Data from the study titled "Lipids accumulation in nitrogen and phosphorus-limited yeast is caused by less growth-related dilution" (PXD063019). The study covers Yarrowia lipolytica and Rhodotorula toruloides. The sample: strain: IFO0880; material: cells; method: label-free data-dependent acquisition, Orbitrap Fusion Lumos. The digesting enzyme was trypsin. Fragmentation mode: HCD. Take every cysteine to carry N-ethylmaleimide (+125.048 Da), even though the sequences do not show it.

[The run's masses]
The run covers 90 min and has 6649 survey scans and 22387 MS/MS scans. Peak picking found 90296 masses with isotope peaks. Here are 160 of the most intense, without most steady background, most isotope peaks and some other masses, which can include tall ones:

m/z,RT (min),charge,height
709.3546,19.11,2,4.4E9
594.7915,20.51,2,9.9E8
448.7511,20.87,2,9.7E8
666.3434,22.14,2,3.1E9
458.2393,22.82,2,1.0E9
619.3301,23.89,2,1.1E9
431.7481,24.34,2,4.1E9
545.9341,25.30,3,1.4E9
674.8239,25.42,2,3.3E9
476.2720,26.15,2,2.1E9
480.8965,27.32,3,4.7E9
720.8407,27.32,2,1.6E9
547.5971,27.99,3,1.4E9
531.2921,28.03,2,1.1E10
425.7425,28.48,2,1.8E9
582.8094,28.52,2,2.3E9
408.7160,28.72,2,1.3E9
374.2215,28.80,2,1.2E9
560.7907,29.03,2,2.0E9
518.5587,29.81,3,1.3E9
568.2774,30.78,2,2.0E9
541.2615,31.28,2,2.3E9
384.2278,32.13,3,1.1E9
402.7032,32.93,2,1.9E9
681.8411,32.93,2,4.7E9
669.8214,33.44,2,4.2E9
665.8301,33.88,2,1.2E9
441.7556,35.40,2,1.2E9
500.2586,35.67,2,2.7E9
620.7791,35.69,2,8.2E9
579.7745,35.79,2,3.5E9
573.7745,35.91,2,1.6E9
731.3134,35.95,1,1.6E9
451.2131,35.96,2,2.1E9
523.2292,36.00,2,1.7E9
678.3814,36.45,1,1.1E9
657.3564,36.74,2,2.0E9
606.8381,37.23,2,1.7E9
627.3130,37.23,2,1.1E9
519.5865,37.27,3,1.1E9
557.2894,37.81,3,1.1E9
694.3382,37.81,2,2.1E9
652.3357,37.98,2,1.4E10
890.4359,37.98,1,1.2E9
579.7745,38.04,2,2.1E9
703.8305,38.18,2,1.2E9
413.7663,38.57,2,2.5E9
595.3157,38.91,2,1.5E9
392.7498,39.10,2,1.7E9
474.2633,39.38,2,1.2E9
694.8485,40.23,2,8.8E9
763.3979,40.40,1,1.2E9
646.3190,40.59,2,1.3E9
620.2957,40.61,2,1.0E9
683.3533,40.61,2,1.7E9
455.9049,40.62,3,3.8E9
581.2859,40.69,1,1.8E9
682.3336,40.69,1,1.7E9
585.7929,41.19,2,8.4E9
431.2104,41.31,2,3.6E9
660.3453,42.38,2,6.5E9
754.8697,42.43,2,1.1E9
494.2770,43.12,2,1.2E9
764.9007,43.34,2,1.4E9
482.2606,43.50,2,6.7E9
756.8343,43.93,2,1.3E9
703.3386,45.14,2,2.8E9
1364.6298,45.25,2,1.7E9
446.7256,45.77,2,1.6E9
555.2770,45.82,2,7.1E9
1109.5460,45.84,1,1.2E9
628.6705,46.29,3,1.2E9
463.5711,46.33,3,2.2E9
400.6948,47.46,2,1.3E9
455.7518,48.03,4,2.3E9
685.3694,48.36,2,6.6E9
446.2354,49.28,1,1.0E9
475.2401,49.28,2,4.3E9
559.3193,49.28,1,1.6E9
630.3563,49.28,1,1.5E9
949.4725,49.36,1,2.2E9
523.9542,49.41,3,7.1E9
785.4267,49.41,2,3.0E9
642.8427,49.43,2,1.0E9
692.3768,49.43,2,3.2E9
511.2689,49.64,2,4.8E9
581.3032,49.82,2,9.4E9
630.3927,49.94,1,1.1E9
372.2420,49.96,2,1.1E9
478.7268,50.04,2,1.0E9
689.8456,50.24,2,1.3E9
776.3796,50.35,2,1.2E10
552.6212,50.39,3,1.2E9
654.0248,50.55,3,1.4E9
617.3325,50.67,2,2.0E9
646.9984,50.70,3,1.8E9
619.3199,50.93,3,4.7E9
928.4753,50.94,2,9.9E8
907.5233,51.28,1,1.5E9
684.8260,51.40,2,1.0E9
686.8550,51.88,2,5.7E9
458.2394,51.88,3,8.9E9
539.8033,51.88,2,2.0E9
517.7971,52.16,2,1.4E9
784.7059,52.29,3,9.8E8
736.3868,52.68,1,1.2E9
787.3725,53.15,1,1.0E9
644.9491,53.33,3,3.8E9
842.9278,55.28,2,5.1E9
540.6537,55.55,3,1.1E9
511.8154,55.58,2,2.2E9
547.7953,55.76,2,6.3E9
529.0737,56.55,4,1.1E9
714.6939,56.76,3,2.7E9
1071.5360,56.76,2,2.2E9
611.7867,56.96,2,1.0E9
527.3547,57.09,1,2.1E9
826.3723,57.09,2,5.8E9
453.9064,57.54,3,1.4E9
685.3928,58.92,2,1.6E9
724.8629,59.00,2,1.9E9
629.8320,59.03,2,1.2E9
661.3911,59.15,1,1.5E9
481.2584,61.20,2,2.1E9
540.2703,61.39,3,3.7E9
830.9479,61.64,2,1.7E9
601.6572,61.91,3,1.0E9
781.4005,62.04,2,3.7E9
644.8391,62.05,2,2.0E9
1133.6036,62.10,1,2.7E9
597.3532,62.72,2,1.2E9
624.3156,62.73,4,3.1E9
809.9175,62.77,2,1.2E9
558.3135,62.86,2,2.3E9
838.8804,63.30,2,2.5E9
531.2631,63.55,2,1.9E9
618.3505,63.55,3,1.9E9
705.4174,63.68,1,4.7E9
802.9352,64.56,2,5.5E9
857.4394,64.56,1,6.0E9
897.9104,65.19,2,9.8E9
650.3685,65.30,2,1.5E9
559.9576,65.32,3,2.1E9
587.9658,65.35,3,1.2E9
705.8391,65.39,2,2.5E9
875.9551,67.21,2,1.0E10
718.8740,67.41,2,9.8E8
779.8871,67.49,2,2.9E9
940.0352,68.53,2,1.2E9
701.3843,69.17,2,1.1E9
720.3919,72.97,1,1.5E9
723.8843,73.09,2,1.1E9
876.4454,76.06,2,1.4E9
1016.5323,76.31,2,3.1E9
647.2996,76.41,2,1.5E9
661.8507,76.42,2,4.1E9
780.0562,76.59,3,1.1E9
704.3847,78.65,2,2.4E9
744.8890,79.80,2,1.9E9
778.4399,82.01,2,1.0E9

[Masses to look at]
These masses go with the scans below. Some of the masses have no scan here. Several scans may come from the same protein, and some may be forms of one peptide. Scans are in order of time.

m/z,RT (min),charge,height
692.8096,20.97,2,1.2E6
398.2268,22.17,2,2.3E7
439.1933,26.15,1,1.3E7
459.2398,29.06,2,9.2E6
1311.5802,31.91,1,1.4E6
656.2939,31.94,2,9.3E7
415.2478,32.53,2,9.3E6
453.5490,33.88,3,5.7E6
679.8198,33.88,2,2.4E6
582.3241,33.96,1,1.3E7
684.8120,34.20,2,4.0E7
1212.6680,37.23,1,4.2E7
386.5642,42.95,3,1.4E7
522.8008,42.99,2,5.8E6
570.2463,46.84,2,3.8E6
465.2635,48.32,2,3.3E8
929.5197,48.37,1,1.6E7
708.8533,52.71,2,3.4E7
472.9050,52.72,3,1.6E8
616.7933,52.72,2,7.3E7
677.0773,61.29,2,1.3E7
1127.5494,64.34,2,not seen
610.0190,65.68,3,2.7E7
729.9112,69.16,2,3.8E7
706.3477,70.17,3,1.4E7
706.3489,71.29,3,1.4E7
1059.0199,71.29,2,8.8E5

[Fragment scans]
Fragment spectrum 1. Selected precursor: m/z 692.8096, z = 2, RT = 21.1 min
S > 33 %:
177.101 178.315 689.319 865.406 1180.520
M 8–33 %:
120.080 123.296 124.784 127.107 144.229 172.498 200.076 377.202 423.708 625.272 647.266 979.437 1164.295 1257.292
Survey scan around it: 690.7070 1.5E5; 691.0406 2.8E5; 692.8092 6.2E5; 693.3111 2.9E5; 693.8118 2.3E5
Peaks accounted for: y3 +TEK 377.202, y7 865.406, y8 +N 979.437, y10 +SN 1180.520, y5-H2O 689.319, a2 177.101, imm F 120.080
Likeliest peptide: GFSNNSAW(ox)QTEK
Confidence: long shot, 35%

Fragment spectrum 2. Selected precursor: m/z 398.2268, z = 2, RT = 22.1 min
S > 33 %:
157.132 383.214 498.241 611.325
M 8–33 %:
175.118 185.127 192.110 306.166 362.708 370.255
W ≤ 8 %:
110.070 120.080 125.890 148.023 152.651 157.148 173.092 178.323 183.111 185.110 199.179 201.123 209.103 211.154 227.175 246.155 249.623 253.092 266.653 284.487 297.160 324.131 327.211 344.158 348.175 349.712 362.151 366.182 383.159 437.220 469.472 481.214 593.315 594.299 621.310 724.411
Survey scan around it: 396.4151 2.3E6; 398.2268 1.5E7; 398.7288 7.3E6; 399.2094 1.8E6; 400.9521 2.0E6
Peaks accounted for: y1 +R 175.118, y2 +A 246.155, y3 +H 383.214, y4 +D 498.241, y4^2 249.623, y5 +L 611.325, y5^2 306.166, y6 +L 724.411, y6^2 362.708, b2 +AL 185.127, y4-NH3 481.214, y5-H2O 593.315, y5-NH3 594.299, y5-H2O^2 297.160, a2 157.132, int(LL-CO) 199.179, int(HA) 209.103, int(LL) 227.175, int(DH) 253.092, int(DHA) 324.131, imm H 110.070
Likeliest peptide: ALLDHAR
Confidence: very likely, 95%

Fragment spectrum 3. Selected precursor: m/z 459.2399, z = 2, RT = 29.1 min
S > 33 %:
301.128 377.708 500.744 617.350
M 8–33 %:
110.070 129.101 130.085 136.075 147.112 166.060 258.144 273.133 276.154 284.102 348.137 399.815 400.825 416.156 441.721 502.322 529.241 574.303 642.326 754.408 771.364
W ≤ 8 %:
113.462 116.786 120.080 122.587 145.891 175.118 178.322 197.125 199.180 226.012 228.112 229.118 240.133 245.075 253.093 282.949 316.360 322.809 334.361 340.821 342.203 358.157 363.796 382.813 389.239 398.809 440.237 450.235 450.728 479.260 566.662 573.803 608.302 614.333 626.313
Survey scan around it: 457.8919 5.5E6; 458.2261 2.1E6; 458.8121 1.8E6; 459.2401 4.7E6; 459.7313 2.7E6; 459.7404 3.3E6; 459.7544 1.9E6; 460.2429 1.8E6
Peaks accounted for: y1 +K 147.112, y2 +E 276.154, y3 +L 389.239, y4 +L 502.322, y5 +D 617.350, y6 +H 754.408, y6^2 377.708, b2 +YH 301.128, b3 +D 416.156, b4 +L 529.241, b5 +L 642.326, b6 +E 771.364, y1-H2O 129.101, y1-NH3 130.085, y2-H2O 258.144, a2 273.133, a5 614.333, precursor-H2O^2 450.235, precursor-NH3^2 450.728, int(DL) 229.118, int(HD) 253.093, int(DLL) 342.203, int(HDLL) 479.260, imm H 110.070, imm Y 136.075
Likeliest peptide: YHDLLEK
Confidence: near certain, 99%

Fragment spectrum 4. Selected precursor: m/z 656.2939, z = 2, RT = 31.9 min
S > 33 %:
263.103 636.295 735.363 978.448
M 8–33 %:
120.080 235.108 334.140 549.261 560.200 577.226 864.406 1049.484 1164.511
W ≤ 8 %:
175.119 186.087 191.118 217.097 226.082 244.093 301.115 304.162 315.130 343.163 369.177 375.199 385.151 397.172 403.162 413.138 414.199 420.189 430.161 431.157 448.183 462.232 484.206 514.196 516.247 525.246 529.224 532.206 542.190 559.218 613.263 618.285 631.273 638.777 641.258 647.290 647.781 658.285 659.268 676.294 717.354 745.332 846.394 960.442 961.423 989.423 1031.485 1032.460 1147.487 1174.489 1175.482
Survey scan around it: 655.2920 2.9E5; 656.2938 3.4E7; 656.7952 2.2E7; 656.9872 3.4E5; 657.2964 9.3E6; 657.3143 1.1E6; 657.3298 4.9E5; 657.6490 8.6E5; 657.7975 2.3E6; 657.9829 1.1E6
Peaks accounted for: y1 +R 175.119, y2 +E 304.162, y3 +A 375.199, y4 +S 462.232, y5 +S 549.261, y6 +S 636.295, y7 +V 735.363, y8 +E 864.406, y9 +N 978.448, y10 +A 1049.484, y10^2 525.246, y11 +D 1164.511, b2 +FD 263.103, b3 +A 334.140, b4 +N 448.183, b5 +E 577.226, b6 +V 676.294, y6-H2O 618.285, y7-H2O 717.354, y8-H2O 846.394, y9-H2O 960.442, y9-NH3 961.423, y10-H2O 1031.485, y10-NH3 1032.460, y10-H2O^2 516.247, y11-NH3 1147.487, b4-NH3 431.157, b5-H2O 559.218, b5-NH3 560.200, b6-H2O 658.285, b6-NH3 659.268, a2 235.108, a4 420.189, precursor-H2O^2 647.290, precursor-NH3^2 647.781, int(AN) 186.087, int(NE-H2O) 226.082, int(NE) 244.093, int(DAN) 301.115, int(ANE) 315.130, int(NEV) 343.163, int(ANEV) 414.199, imm F 120.080
Likeliest peptide: FDANEVSSSAER
Confidence: near certain, 99%

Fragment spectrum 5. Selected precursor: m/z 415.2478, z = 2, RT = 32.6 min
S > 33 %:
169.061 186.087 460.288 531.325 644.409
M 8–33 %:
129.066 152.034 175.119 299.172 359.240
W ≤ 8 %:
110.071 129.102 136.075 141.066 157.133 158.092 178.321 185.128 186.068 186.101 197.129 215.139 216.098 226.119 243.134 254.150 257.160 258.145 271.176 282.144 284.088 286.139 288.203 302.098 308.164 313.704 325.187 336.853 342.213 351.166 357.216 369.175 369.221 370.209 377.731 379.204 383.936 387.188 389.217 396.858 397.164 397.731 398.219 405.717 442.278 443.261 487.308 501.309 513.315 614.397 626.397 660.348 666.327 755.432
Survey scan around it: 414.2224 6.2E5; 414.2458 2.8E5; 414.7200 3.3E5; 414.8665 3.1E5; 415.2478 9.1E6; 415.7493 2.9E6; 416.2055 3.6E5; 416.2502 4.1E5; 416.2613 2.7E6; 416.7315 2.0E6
Peaks accounted for: y1 +R 175.119, y2 +L 288.203, y3 +A 359.240, y4 +T 460.288, y5 +A 531.325, y6 +L 644.409, b2 +GQ 186.087, b3 +L 299.172, b4 +A 370.209, y3-NH3 342.213, y4-H2O 442.278, y4-NH3 443.261, y5-H2O 513.315, y5-H2O^2 257.160, y6-H2O 626.397, y6-H2O^2 313.704, y7-H2O^2 377.731, b2-NH3 169.061, b3-NH3 282.144, a2 158.092, a3 271.176, int(LA-CO) 157.133, int(LA) 185.128, int(LATA) 357.216
Likeliest peptide: GQLATALR
Confidence: near certain, 99%

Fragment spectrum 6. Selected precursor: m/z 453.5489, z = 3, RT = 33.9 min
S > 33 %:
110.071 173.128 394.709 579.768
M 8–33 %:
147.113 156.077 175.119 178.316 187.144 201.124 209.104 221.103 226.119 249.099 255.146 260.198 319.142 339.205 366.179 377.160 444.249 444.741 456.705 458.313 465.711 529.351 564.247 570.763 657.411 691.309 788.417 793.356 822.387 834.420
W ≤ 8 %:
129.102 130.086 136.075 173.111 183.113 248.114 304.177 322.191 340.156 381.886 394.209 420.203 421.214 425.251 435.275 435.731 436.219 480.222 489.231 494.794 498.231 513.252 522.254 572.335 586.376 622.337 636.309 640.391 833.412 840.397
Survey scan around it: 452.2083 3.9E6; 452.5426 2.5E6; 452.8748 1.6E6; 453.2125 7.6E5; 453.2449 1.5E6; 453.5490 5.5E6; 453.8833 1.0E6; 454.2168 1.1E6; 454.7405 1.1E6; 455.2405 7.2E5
Peaks accounted for: y2 +HY 319.142, y5 +SAS 564.247, y7 +TQ 793.356, y8^2 +H 465.711, y9^2 +L 522.254, y10^2 +D 579.768, y11^2 +L 636.309, b2 +SL 201.124, y8-H2O^2 456.705, y9-H2O^2 513.252, y10-H2O^2 570.763, b2-H2O 183.113, a2 173.128, int(DLH) 366.179, imm H 110.071, imm Y 136.075
Likeliest peptide: SLDLHTQSASHY
Confidence: near certain, 99%

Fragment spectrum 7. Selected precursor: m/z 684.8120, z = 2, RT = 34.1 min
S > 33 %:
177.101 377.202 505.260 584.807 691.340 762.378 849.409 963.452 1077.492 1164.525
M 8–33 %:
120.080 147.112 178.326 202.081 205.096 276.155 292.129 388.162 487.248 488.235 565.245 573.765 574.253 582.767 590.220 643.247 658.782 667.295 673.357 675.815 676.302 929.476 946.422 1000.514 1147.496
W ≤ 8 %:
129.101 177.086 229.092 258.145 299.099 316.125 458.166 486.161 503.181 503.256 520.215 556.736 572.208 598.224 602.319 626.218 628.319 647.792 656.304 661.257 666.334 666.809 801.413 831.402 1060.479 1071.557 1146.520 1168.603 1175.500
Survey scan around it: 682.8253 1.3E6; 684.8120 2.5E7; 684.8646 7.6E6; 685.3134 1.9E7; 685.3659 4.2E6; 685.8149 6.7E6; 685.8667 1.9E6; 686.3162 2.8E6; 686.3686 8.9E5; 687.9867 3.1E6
Peaks accounted for: y1 +K 147.112, y2 +E 276.155, y3 +T 377.202, y4 +Q 505.260, y5 +W 691.340, y6 +A 762.378, y7 +S 849.409, y8 +N 963.452, y9 +N 1077.492, y10 +S 1164.525, y10^2 582.767, y11^2 +F 656.304, b2 +GF 205.096, b3 +S 292.129, b5 +NN 520.215, y1-H2O 129.101, y2-H2O 258.145, y4-H2O 487.248, y4-NH3 488.235, y7-H2O 831.402, y8-NH3 946.422, y10-H2O 1146.520, y10-NH3 1147.496, y10-H2O^2 573.765, y10-NH3^2 574.253, y11-NH3^2 647.792, b4-H2O 388.162, b6-NH3 590.220, b7-NH3 661.257, a2 177.101, precursor-NH3^2 676.302, int(SN) 202.081, int(NN) 229.092, int(SNN) 316.125, imm F 120.080
Likeliest peptide: GFSNNSAWQTEK
Confidence: near certain, 99%

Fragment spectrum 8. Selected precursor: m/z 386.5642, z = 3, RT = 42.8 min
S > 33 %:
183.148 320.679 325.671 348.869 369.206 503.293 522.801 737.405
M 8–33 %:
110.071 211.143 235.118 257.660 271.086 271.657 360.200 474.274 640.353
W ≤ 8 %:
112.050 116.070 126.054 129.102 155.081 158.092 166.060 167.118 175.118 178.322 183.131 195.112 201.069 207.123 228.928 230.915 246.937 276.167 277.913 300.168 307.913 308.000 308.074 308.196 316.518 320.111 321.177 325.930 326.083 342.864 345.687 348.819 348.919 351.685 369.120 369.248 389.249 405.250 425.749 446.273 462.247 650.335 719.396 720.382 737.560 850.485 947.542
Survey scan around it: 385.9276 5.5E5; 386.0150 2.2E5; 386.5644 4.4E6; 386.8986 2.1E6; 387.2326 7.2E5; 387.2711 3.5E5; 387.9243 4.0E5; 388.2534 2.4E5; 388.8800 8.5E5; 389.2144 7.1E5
Peaks accounted for: y1 +R 175.118, y2 +T 276.167, y3 +L 389.249, y4 +G 446.273, y5 +G 503.293, y6 +H 640.353, y6^2 320.679, y7 +P 737.405, y7^2 369.206, y8 +I 850.485, y8^2 425.749, y9 +P 947.542, y9^2 474.274, y9^3 316.518, y10^2 +P 522.801, y10^3 348.869, b2 +IP 211.143, b3 +P 308.196, y1-NH3 158.092, y7-H2O 719.396, y7-NH3 720.382, y7-H2O^2 360.200, a2 183.148, int(PP-CO) 167.118, int(PP) 195.112, int(PH-CO) 207.123, int(PH) 235.118, int(PPIP) 405.250, int(PHGGL) 462.247, imm H 110.071
Likeliest peptide: IPPIPHGGLTR
Confidence: near certain, 99%

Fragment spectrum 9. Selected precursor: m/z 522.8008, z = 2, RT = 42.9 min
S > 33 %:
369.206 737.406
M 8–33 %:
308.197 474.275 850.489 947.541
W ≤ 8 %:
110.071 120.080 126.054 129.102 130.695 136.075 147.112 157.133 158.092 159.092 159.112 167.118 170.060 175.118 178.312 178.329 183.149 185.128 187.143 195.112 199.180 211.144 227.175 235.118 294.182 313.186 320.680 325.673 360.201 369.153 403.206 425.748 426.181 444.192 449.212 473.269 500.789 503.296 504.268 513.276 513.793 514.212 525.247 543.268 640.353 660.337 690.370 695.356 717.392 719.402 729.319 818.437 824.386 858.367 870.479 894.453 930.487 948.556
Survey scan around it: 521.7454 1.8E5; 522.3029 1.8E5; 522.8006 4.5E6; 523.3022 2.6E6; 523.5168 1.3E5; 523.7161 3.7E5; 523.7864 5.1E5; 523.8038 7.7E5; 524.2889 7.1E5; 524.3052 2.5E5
Compared with scan 8, the neutral mass is about 113.08 Da lighter. Shared peaks include scan 8's y6, y6^2, y7, y7^2, y8, y8^2, y9 and y9^2. Shifted by that mass: scan 8's b3 to 195.112 (b2 here).
Peaks accounted for: y1 +R 175.118, y5 503.296, y6 +H 640.353, y6^2 320.680, y7 +P 737.406, y7^2 369.206, y8 +I 850.489, y8^2 425.748, y9 +P 947.541, y9^2 474.275, b2 +PP 195.112, b3 +I 308.197, b9 870.479, y1-NH3 158.092, y7-H2O^2 360.201, a2 167.118, precursor-H2O^2 513.793, int(PI-CO) 183.149, int(PI) 211.144, int(PH) 235.118, imm H 110.071
Likeliest peptide: PPIPHGGLTR
Confidence: near certain, 99%

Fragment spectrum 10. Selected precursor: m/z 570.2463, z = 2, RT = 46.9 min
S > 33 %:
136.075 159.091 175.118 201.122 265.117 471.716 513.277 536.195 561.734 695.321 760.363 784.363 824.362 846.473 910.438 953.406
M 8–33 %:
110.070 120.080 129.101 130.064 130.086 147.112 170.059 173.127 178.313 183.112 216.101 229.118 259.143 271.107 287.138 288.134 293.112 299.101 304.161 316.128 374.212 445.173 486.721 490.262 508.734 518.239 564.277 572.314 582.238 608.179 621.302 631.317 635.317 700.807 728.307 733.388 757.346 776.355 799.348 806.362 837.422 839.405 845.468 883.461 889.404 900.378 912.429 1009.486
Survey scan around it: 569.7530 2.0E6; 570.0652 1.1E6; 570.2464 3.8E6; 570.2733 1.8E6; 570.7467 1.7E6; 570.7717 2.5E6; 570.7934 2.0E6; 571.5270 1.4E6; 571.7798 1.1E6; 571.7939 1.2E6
Peaks accounted for: y1 +R 175.118, y2 +E 304.161, y4 +M(ox)M 582.238, y5 +L 695.321, y6 +E 824.362, y7 +E 953.406, b2 +WE 316.128, b3 +E 445.173, y2-NH3 287.138, y4-CH4SO 518.239, y5-CH4SO 631.317, y6-CH4SO 760.363, y7-CH4SO 889.404, a2 288.134, precursor-NH3^2 561.734, imm W 159.091
Likeliest peptide: WEELM(ox)MER
Confidence: toss-up, 55%
Other contenders: WEELMM(ox)ER (toss-up, 40%)
Probable second peptide in the scan: DLQYMTVDR, charge 2, m/z 570.77; its peaks: b2 229.118, y4 490.262, y5 621.302, y6 784.363, y7 912.429

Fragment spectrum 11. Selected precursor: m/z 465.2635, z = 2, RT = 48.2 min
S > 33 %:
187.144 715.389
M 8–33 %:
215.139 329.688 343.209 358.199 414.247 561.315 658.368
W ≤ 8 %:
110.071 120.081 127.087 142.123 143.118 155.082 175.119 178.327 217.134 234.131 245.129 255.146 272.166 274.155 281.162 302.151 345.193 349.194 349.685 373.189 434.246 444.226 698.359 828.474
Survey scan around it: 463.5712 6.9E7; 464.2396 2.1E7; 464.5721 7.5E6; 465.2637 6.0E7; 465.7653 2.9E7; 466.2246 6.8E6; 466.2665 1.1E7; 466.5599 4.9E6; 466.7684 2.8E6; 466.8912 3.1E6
Peaks accounted for: y1 +R 175.119, y3 +AP 343.209, y4 +A 414.247, y5 +F 561.315, y5^2 281.162, y6^2 +P 329.688, y7 +G 715.389, y7^2 358.199, y8 +I 828.474, b2 +TI 215.139, y2-NH3 255.146, y7-NH3 698.359, y7-NH3^2 349.685, a2 187.144, int(GP-CO) 127.087, int(GP) 155.082, int(PF-CO) 217.134, int(PF) 245.129, int(GPF) 302.151, int(GPFA) 373.189, imm F 120.081
Likeliest peptide: TIGPFAAPR
Confidence: near certain, 99%

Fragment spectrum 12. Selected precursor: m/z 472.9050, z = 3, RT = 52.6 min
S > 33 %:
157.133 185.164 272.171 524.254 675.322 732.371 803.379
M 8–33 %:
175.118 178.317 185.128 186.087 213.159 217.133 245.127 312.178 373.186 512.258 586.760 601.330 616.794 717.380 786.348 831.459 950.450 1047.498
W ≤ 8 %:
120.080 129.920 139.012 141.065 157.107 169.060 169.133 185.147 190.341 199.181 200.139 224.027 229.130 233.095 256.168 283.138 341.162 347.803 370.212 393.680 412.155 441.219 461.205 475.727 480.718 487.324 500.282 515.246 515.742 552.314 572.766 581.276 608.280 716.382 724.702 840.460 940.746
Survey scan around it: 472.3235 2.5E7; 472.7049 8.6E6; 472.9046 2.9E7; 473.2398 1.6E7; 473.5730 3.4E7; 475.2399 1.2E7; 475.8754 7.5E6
Peaks accounted for: y1 +R 175.118, y2 +H 312.178, y3 +E 441.219, y4 +A 512.258, y5 +Y 675.322, y6 +Q 803.379, y7 +F 950.450, y7^2 475.727, y8 +P 1047.498, y8^2 524.254, y9^2 +N 581.276, y10^2 +A 616.794, b2 +AI 185.128, b3 +A 256.168, b4 +N 370.212, y1-H2O 157.107, y6-NH3 786.348, y6-NH3^2 393.680, y8-H2O^2 515.246, y8-NH3^2 515.742, y9-NH3^2 572.766, y10-NH3^2 608.280, a2 157.133, int(AN) 186.087, int(PF-CO) 217.133, int(PF) 245.127, int(ANP) 283.138, int(PFQ) 373.186, imm F 120.080
Likeliest peptide: AIANPFQYAEHR
Confidence: near certain, 99%

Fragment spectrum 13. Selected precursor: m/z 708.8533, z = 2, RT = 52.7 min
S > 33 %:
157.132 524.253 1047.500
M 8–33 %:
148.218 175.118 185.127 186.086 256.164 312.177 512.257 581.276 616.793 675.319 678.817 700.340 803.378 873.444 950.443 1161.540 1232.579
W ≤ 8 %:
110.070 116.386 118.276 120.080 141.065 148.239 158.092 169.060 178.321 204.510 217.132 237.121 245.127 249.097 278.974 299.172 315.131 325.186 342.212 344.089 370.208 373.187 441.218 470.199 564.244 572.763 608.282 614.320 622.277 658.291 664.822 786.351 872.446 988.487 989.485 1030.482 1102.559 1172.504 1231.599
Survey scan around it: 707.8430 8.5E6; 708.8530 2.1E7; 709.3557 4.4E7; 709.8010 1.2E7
The same neutral mass as scan 12, in a different charge state and at about the same time. Shared peaks include that scan's y4, y5, y6, y7, y8, y8^2, y9^2 and y10^2.
Peaks accounted for: y1 +R 175.118, y2 +H 312.177, y3 +E 441.218, y4 +A 512.257, y5 +Y 675.319, y6 +Q 803.378, y7 +F 950.443, y8 +P 1047.500, y8^2 524.253, y9 +N 1161.540, y9^2 581.276, y10 +A 1232.579, y10^2 616.793, b2 +AI 185.127, b3 +A 256.164, b4 +N 370.208, b6 +PF 614.320, y1-NH3 158.092, y5-NH3 658.291, y6-NH3 786.351, y8-NH3 1030.482, y9-NH3^2 572.763, y10-NH3^2 608.282, y11-NH3^2 664.822, a2 157.132, a4 342.212, precursor-NH3^2 700.340, int(AN) 186.086, int(PF-CO) 217.132, int(PF) 245.127, int(IAN) 299.172, int(PFQ) 373.187, imm H 110.070, imm F 120.080
Likeliest peptide: AIANPFQYAEHR
Confidence: near certain, 99%

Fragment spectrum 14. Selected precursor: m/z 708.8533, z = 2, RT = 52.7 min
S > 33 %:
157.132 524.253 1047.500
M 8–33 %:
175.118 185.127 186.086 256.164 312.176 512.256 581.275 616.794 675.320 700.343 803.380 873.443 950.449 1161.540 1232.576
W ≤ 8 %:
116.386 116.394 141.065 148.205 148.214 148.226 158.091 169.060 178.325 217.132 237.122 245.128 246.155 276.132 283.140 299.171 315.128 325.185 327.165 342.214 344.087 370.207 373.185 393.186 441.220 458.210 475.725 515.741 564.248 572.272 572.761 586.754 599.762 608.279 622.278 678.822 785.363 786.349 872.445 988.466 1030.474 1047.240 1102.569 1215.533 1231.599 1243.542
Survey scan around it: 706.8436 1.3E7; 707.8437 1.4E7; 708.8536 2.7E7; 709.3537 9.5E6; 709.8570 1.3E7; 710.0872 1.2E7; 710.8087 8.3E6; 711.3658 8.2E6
Same precursor as scan 13 and at about the same time. Recurring here: scan 13's y6, y7, y8, y8^2, y9, y9^2, y10 and y10^2.
Peaks accounted for: y1 +R 175.118, y2 +H 312.176, y3 +E 441.220, y4 +A 512.256, y5 +Y 675.320, y6 +Q 803.380, y7 +F 950.449, y7^2 475.725, y8 +P 1047.500, y8^2 524.253, y9 +N 1161.540, y9^2 581.275, y10 +A 1232.576, y10^2 616.794, b2 +AI 185.127, b3 +A 256.164, b4 +N 370.207, y1-NH3 158.091, y6-H2O 785.363, y6-NH3 786.349, y6-H2O^2 393.186, y8-NH3 1030.474, y8-NH3^2 515.741, y9-H2O^2 572.272, y9-NH3^2 572.761, y10-NH3^2 608.279, a2 157.132, a4 342.214, precursor-NH3^2 700.343, int(AN) 186.086, int(PF-CO) 217.132, int(PF) 245.128, int(FQ) 276.132, int(ANP) 283.140, int(IAN) 299.171, int(PFQ) 373.185
Likeliest peptide: AIANPFQYAEHR
Confidence: near certain, 99%

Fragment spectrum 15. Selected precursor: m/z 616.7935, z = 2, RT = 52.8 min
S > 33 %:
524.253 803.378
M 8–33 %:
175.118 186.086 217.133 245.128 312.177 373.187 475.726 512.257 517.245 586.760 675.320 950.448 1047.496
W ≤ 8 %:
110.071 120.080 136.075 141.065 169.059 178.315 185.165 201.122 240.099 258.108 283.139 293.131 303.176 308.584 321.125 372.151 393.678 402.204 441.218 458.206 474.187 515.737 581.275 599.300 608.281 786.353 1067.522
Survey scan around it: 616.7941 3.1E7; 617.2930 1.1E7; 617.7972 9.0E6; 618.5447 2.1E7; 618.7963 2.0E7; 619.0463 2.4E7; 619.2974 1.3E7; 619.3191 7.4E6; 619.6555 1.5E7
Against scan 13, this peptide measures about 184.12 Da lighter. The two peak together, so the shorter may have broken off the longer in the ion source. The peaks in common include that scan's y3, y4, y5, y6, y7, y8, y8^2 and y9^2. Shifted by that mass: that scan's b4 to 186.086 (b2 here).
Peaks accounted for: y1 +R 175.118, y2 +H 312.177, y3 +E 441.218, y4 +A 512.257, y5 +Y 675.320, y6 +Q 803.378, y7 +F 950.448, y7^2 475.726, y8 +P 1047.496, y8^2 524.253, y9^2 +N 581.275, b2 +AN 186.086, b3 +P 283.139, y6-NH3 786.353, y6-NH3^2 393.678, y8-NH3^2 515.737, b2-NH3 169.059, precursor-NH3^2 608.281, int(PF-CO) 217.133, int(PF) 245.128, int(PFQ) 373.187, imm H 110.071, imm F 120.080, imm Y 136.075
Likeliest peptide: ANPFQYAEHR
Confidence: near certain, 99%

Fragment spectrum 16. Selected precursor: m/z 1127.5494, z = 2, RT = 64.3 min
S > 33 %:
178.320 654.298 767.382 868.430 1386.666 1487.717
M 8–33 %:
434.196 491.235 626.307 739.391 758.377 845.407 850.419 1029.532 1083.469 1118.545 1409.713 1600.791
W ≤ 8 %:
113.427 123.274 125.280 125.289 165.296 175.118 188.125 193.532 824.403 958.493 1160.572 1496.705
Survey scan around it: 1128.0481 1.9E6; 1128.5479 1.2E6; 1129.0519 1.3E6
Peaks accounted for: none
Likeliest peptide: unknown

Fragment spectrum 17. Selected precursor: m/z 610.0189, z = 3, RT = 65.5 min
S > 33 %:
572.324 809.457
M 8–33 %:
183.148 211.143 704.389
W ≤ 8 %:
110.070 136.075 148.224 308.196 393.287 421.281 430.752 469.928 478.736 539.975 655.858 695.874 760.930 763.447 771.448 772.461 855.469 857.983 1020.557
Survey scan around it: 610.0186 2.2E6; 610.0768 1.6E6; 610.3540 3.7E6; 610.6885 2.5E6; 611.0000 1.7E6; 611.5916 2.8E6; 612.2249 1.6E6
Peaks accounted for: y8 855.469, y12^2 655.858, y13^2 +P 704.389, y14^2 +L 760.930, y15^2 +P 809.457, y15^3 539.975, y16^2 +P 857.983, y16^3 572.324, b2 +LP 211.143, b3 +P 308.196, b4 +L 421.281, y13-NH3^2 695.874, a2 183.148, a4 393.287
Likeliest peptide: LPPLPAIRDPALAEQAR
Confidence: very likely, 90%

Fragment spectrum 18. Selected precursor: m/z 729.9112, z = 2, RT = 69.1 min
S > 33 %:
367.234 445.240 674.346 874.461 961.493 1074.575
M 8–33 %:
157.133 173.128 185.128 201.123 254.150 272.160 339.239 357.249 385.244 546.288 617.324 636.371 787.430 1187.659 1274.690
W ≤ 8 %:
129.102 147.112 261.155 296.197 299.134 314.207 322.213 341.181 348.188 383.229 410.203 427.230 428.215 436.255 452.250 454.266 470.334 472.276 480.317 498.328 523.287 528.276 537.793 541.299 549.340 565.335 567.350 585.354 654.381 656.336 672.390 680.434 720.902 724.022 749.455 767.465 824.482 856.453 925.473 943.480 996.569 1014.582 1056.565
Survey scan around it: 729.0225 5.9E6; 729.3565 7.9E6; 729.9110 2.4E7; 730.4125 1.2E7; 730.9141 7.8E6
Peaks accounted for: y1 +K 147.112, y2 +N 261.155, y3 +S 348.188, y4 +P 445.240, y5 +T 546.288, y6 +A 617.324, y7 +G 674.346, y8 +I 787.430, y9 +S 874.461, y10 +S 961.493, y11 +L 1074.575, y11^2 537.793, y12 +I 1187.659, y13 +S 1274.690, b2 +AL 185.128, b3 +S 272.160, b4 +I 385.244, b5 +L 498.328, b6 +S 585.354, b7 +S 672.390, b11 1014.582, y1-H2O 129.102, y4-H2O 427.230, y4-NH3 428.215, y5-H2O 528.276, y7-H2O 656.336, y9-H2O 856.453, y10-H2O 943.480, y11-H2O 1056.565, b3-H2O 254.150, b4-H2O 367.234, b5-H2O 480.317, b6-H2O 567.350, b7-H2O 654.381, b8-H2O 767.465, b9-H2O 824.482, b11-H2O 996.569, a2 157.133, a4 357.249, a5 470.334, precursor-H2O^2 720.902, int(LS-CO) 173.128, int(LS) 201.123, int(LSI-H2O) 296.197, int(PSN) 299.134, int(LSI) 314.207
Likeliest peptide: ALSILSSIGATPSNK
Confidence: near certain, 99%

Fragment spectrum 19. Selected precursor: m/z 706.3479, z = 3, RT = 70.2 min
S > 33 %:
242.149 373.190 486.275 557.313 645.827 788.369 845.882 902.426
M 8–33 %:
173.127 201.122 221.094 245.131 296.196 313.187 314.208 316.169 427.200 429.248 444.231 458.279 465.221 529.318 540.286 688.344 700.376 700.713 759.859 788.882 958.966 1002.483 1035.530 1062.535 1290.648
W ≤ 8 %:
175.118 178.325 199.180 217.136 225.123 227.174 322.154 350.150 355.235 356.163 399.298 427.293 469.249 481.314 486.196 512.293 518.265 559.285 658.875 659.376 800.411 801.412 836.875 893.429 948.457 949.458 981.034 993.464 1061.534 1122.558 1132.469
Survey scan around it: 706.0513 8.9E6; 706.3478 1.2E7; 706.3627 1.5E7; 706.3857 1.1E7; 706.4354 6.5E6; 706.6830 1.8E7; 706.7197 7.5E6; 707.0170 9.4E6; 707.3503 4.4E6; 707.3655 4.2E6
Peaks accounted for: y1 +R 175.118, y5 559.285, y7 +LE 801.412, y9 +PH 1035.530, y9^2 518.265, y10 +S 1122.558, y12 +PA 1290.648, y12^2 645.827, y13^2 +C 759.859, y14^2 +G 788.369, y15^2 +D 845.882, y16^2 +L 902.426, y17^2 +L 958.966, y18^2 +S 1002.483, b2 +IS 201.122, b3 +L 314.208, b4 +L 427.293, y15-H2O^2 836.875, b3-H2O 296.196, a2 173.127, a4 399.298, int(LL-CO) 199.180, int(LL) 227.174, int(SPH) 322.154
Likeliest peptide: ISLLDGCPASPHLEDTPAR
Confidence: near certain, 99%

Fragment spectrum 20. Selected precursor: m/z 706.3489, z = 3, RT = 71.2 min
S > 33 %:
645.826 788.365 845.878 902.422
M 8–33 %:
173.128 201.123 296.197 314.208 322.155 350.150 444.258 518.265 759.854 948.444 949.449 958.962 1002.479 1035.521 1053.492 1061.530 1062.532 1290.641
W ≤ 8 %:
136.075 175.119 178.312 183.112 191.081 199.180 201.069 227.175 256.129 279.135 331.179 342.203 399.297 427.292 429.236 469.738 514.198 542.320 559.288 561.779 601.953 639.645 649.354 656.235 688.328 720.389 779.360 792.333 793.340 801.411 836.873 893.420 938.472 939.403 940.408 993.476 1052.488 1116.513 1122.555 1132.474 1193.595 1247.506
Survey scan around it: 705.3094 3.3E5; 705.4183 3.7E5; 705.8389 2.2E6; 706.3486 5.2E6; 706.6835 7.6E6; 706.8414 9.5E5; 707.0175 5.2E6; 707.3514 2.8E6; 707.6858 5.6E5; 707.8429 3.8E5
The same precursor as scan 19. Shared peaks include that scan's y12, y12^2, y13^2, y14^2, y15^2, y16^2, y17^2 and y18^2.
Peaks accounted for: y1 +R 175.119, y4 +TPA 444.258, y5 +D 559.288, y6 +E 688.328, y7 +L 801.411, y8 +H 938.472, y8^2 469.738, y9 +P 1035.521, y9^2 518.265, y10 +S 1122.555, y10^2 561.779, y11 +A 1193.595, y12 +P 1290.641, y12^2 645.826, y13^2 +C 759.854, y14^2 +G 788.365, y15^2 +D 845.878, y16^2 +L 902.422, y16^3 601.953, y17^2 +L 958.962, y17^3 639.645, y18^2 +S 1002.479, b2 +IS 201.123, b3 +L 314.208, b4 +L 427.292, b5 +D 542.320, y14-H2O^2 779.360, y15-H2O^2 836.873, y16-H2O^2 893.420, y18-H2O^2 993.476, b2-H2O 183.112, b3-H2O 296.197, a2 173.128, a4 399.297, int(LL-CO) 199.180, int(LL) 227.175, int(PAS) 256.129, int(LLD) 342.203, int(SLLD) 429.236, int(LDGC) 514.198
Likeliest peptide: ISLLDGCPASPHLEDTPAR
Confidence: near certain, 99%
Probable second peptide in the scan: YWLCAATSSGVK, charge 2, m/z 705.84; its peaks: b2 350.150, y7 649.354, y8 720.389, y9 948.444, y10 1061.530

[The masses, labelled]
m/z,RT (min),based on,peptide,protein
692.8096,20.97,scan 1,GFSNNSAW(ox)QTEK (only a guess),"NADH dehydrogenase [ubiquinone] 1 alpha subcomplex subunit 1 (A0A2T0A5D5), if the peptide is right"
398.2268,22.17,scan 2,ALLDHAR,Ribosome biogenesis regulatory protein (A0A061AKH4)
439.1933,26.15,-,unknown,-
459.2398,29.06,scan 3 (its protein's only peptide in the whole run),YHDLLEK,FGENESH: predicted gene_3.453 protein (A0A0K3CG16) (rests on one peptide)
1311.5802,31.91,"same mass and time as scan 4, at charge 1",FDANEVSSSAER,Ribosome biogenesis regulatory protein (A0A061AKH4)
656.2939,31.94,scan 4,FDANEVSSSAER,Ribosome biogenesis regulatory protein (A0A061AKH4)
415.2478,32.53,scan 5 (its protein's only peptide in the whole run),GQLATALR,V-type proton ATPase subunit C (A0A0K3C7S8) (rests on one peptide)
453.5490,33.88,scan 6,SLDLHTQSASHY,Nucleolar rRNA processing-related protein (A0A2T0A9E1)
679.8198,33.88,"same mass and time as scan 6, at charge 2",SLDLHTQSASHY,Nucleolar rRNA processing-related protein (A0A2T0A9E1)
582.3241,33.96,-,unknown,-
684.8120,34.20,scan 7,GFSNNSAWQTEK,NADH dehydrogenase [ubiquinone] 1 alpha subcomplex subunit 1 (A0A2T0A5D5)
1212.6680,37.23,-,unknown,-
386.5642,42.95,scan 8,IPPIPHGGLTR,Proteasome assembly chaperone 2 (A0A0K3CG00)
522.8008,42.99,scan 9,PPIPHGGLTR,Proteasome assembly chaperone 2 (A0A0K3CG00)
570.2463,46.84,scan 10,WEELM(ox)MER (site uncertain),NADH dehydrogenase [ubiquinone] 1 alpha subcomplex subunit 1 (A0A2T0A5D5)
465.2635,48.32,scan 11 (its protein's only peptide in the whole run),TIGPFAAPR,Acetyl-coenzyme A synthetase (A0A2T0A8A9) (rests on one peptide)
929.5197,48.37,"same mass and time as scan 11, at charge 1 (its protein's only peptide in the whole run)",TIGPFAAPR,Acetyl-coenzyme A synthetase (A0A2T0A8A9) (rests on one peptide)
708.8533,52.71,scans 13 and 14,AIANPFQYAEHR,Nucleolar rRNA processing-related protein (A0A2T0A9E1)
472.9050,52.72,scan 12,AIANPFQYAEHR,Nucleolar rRNA processing-related protein (A0A2T0A9E1)
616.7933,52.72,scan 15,ANPFQYAEHR,Nucleolar rRNA processing-related protein (A0A2T0A9E1)
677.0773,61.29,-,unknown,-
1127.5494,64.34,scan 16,unknown,-
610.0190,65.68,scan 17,LPPLPAIRDPALAEQAR,RNase III domain-containing protein (A0A2T0ACZ2)
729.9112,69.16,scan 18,ALSILSSIGATPSNK,Ribosome biogenesis regulatory protein (A0A061AKH4)
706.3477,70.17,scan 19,ISLLDGCPASPHLEDTPAR,RNase III domain-containing protein (A0A2T0ACZ2)
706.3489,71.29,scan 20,ISLLDGCPASPHLEDTPAR,RNase III domain-containing protein (A0A2T0ACZ2)
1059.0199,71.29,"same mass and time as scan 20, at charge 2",ISLLDGCPASPHLEDTPAR,RNase III domain-containing protein (A0A2T0ACZ2)

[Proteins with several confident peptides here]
- Scans 2, 4 and 18: 3 peptides of Ribosome biogenesis regulatory protein (RHTO0S_03e02102g, A0A061AKH4). These scans cover residues 52-58, 249-260 and 263-277 of its 328 residues.
- Scans 6, 12, 13, 14 and 15: 3 peptides of Nucleolar rRNA processing-related protein (AAT19DRAFT_14889, A0A2T0A9E1). These scans cover residues 131-142 and 483-494 of its 836 residues.
- Scans 7 and 10: 2 peptides of NADH dehydrogenase [ubiquinone] 1 alpha subcomplex subunit 1 (AAT19DRAFT_15987, A0A2T0A5D5). These scans cover residues 54-61 and 81-92 of its 104 residues. Scan 1 may belong here too.
- Scans 8 and 9: 2 peptides of Proteasome assembly chaperone 2 (FGENESH: predicted gene_6.285, A0A0K3CG00). These scans cover residues 188-198 of its 297 residues.
- Scans 17, 19 and 20: 2 peptides of RNase III domain-containing protein (AAT19DRAFT_12885, A0A2T0ACZ2). These scans cover residues 35-51 and 238-256 of its 360 residues.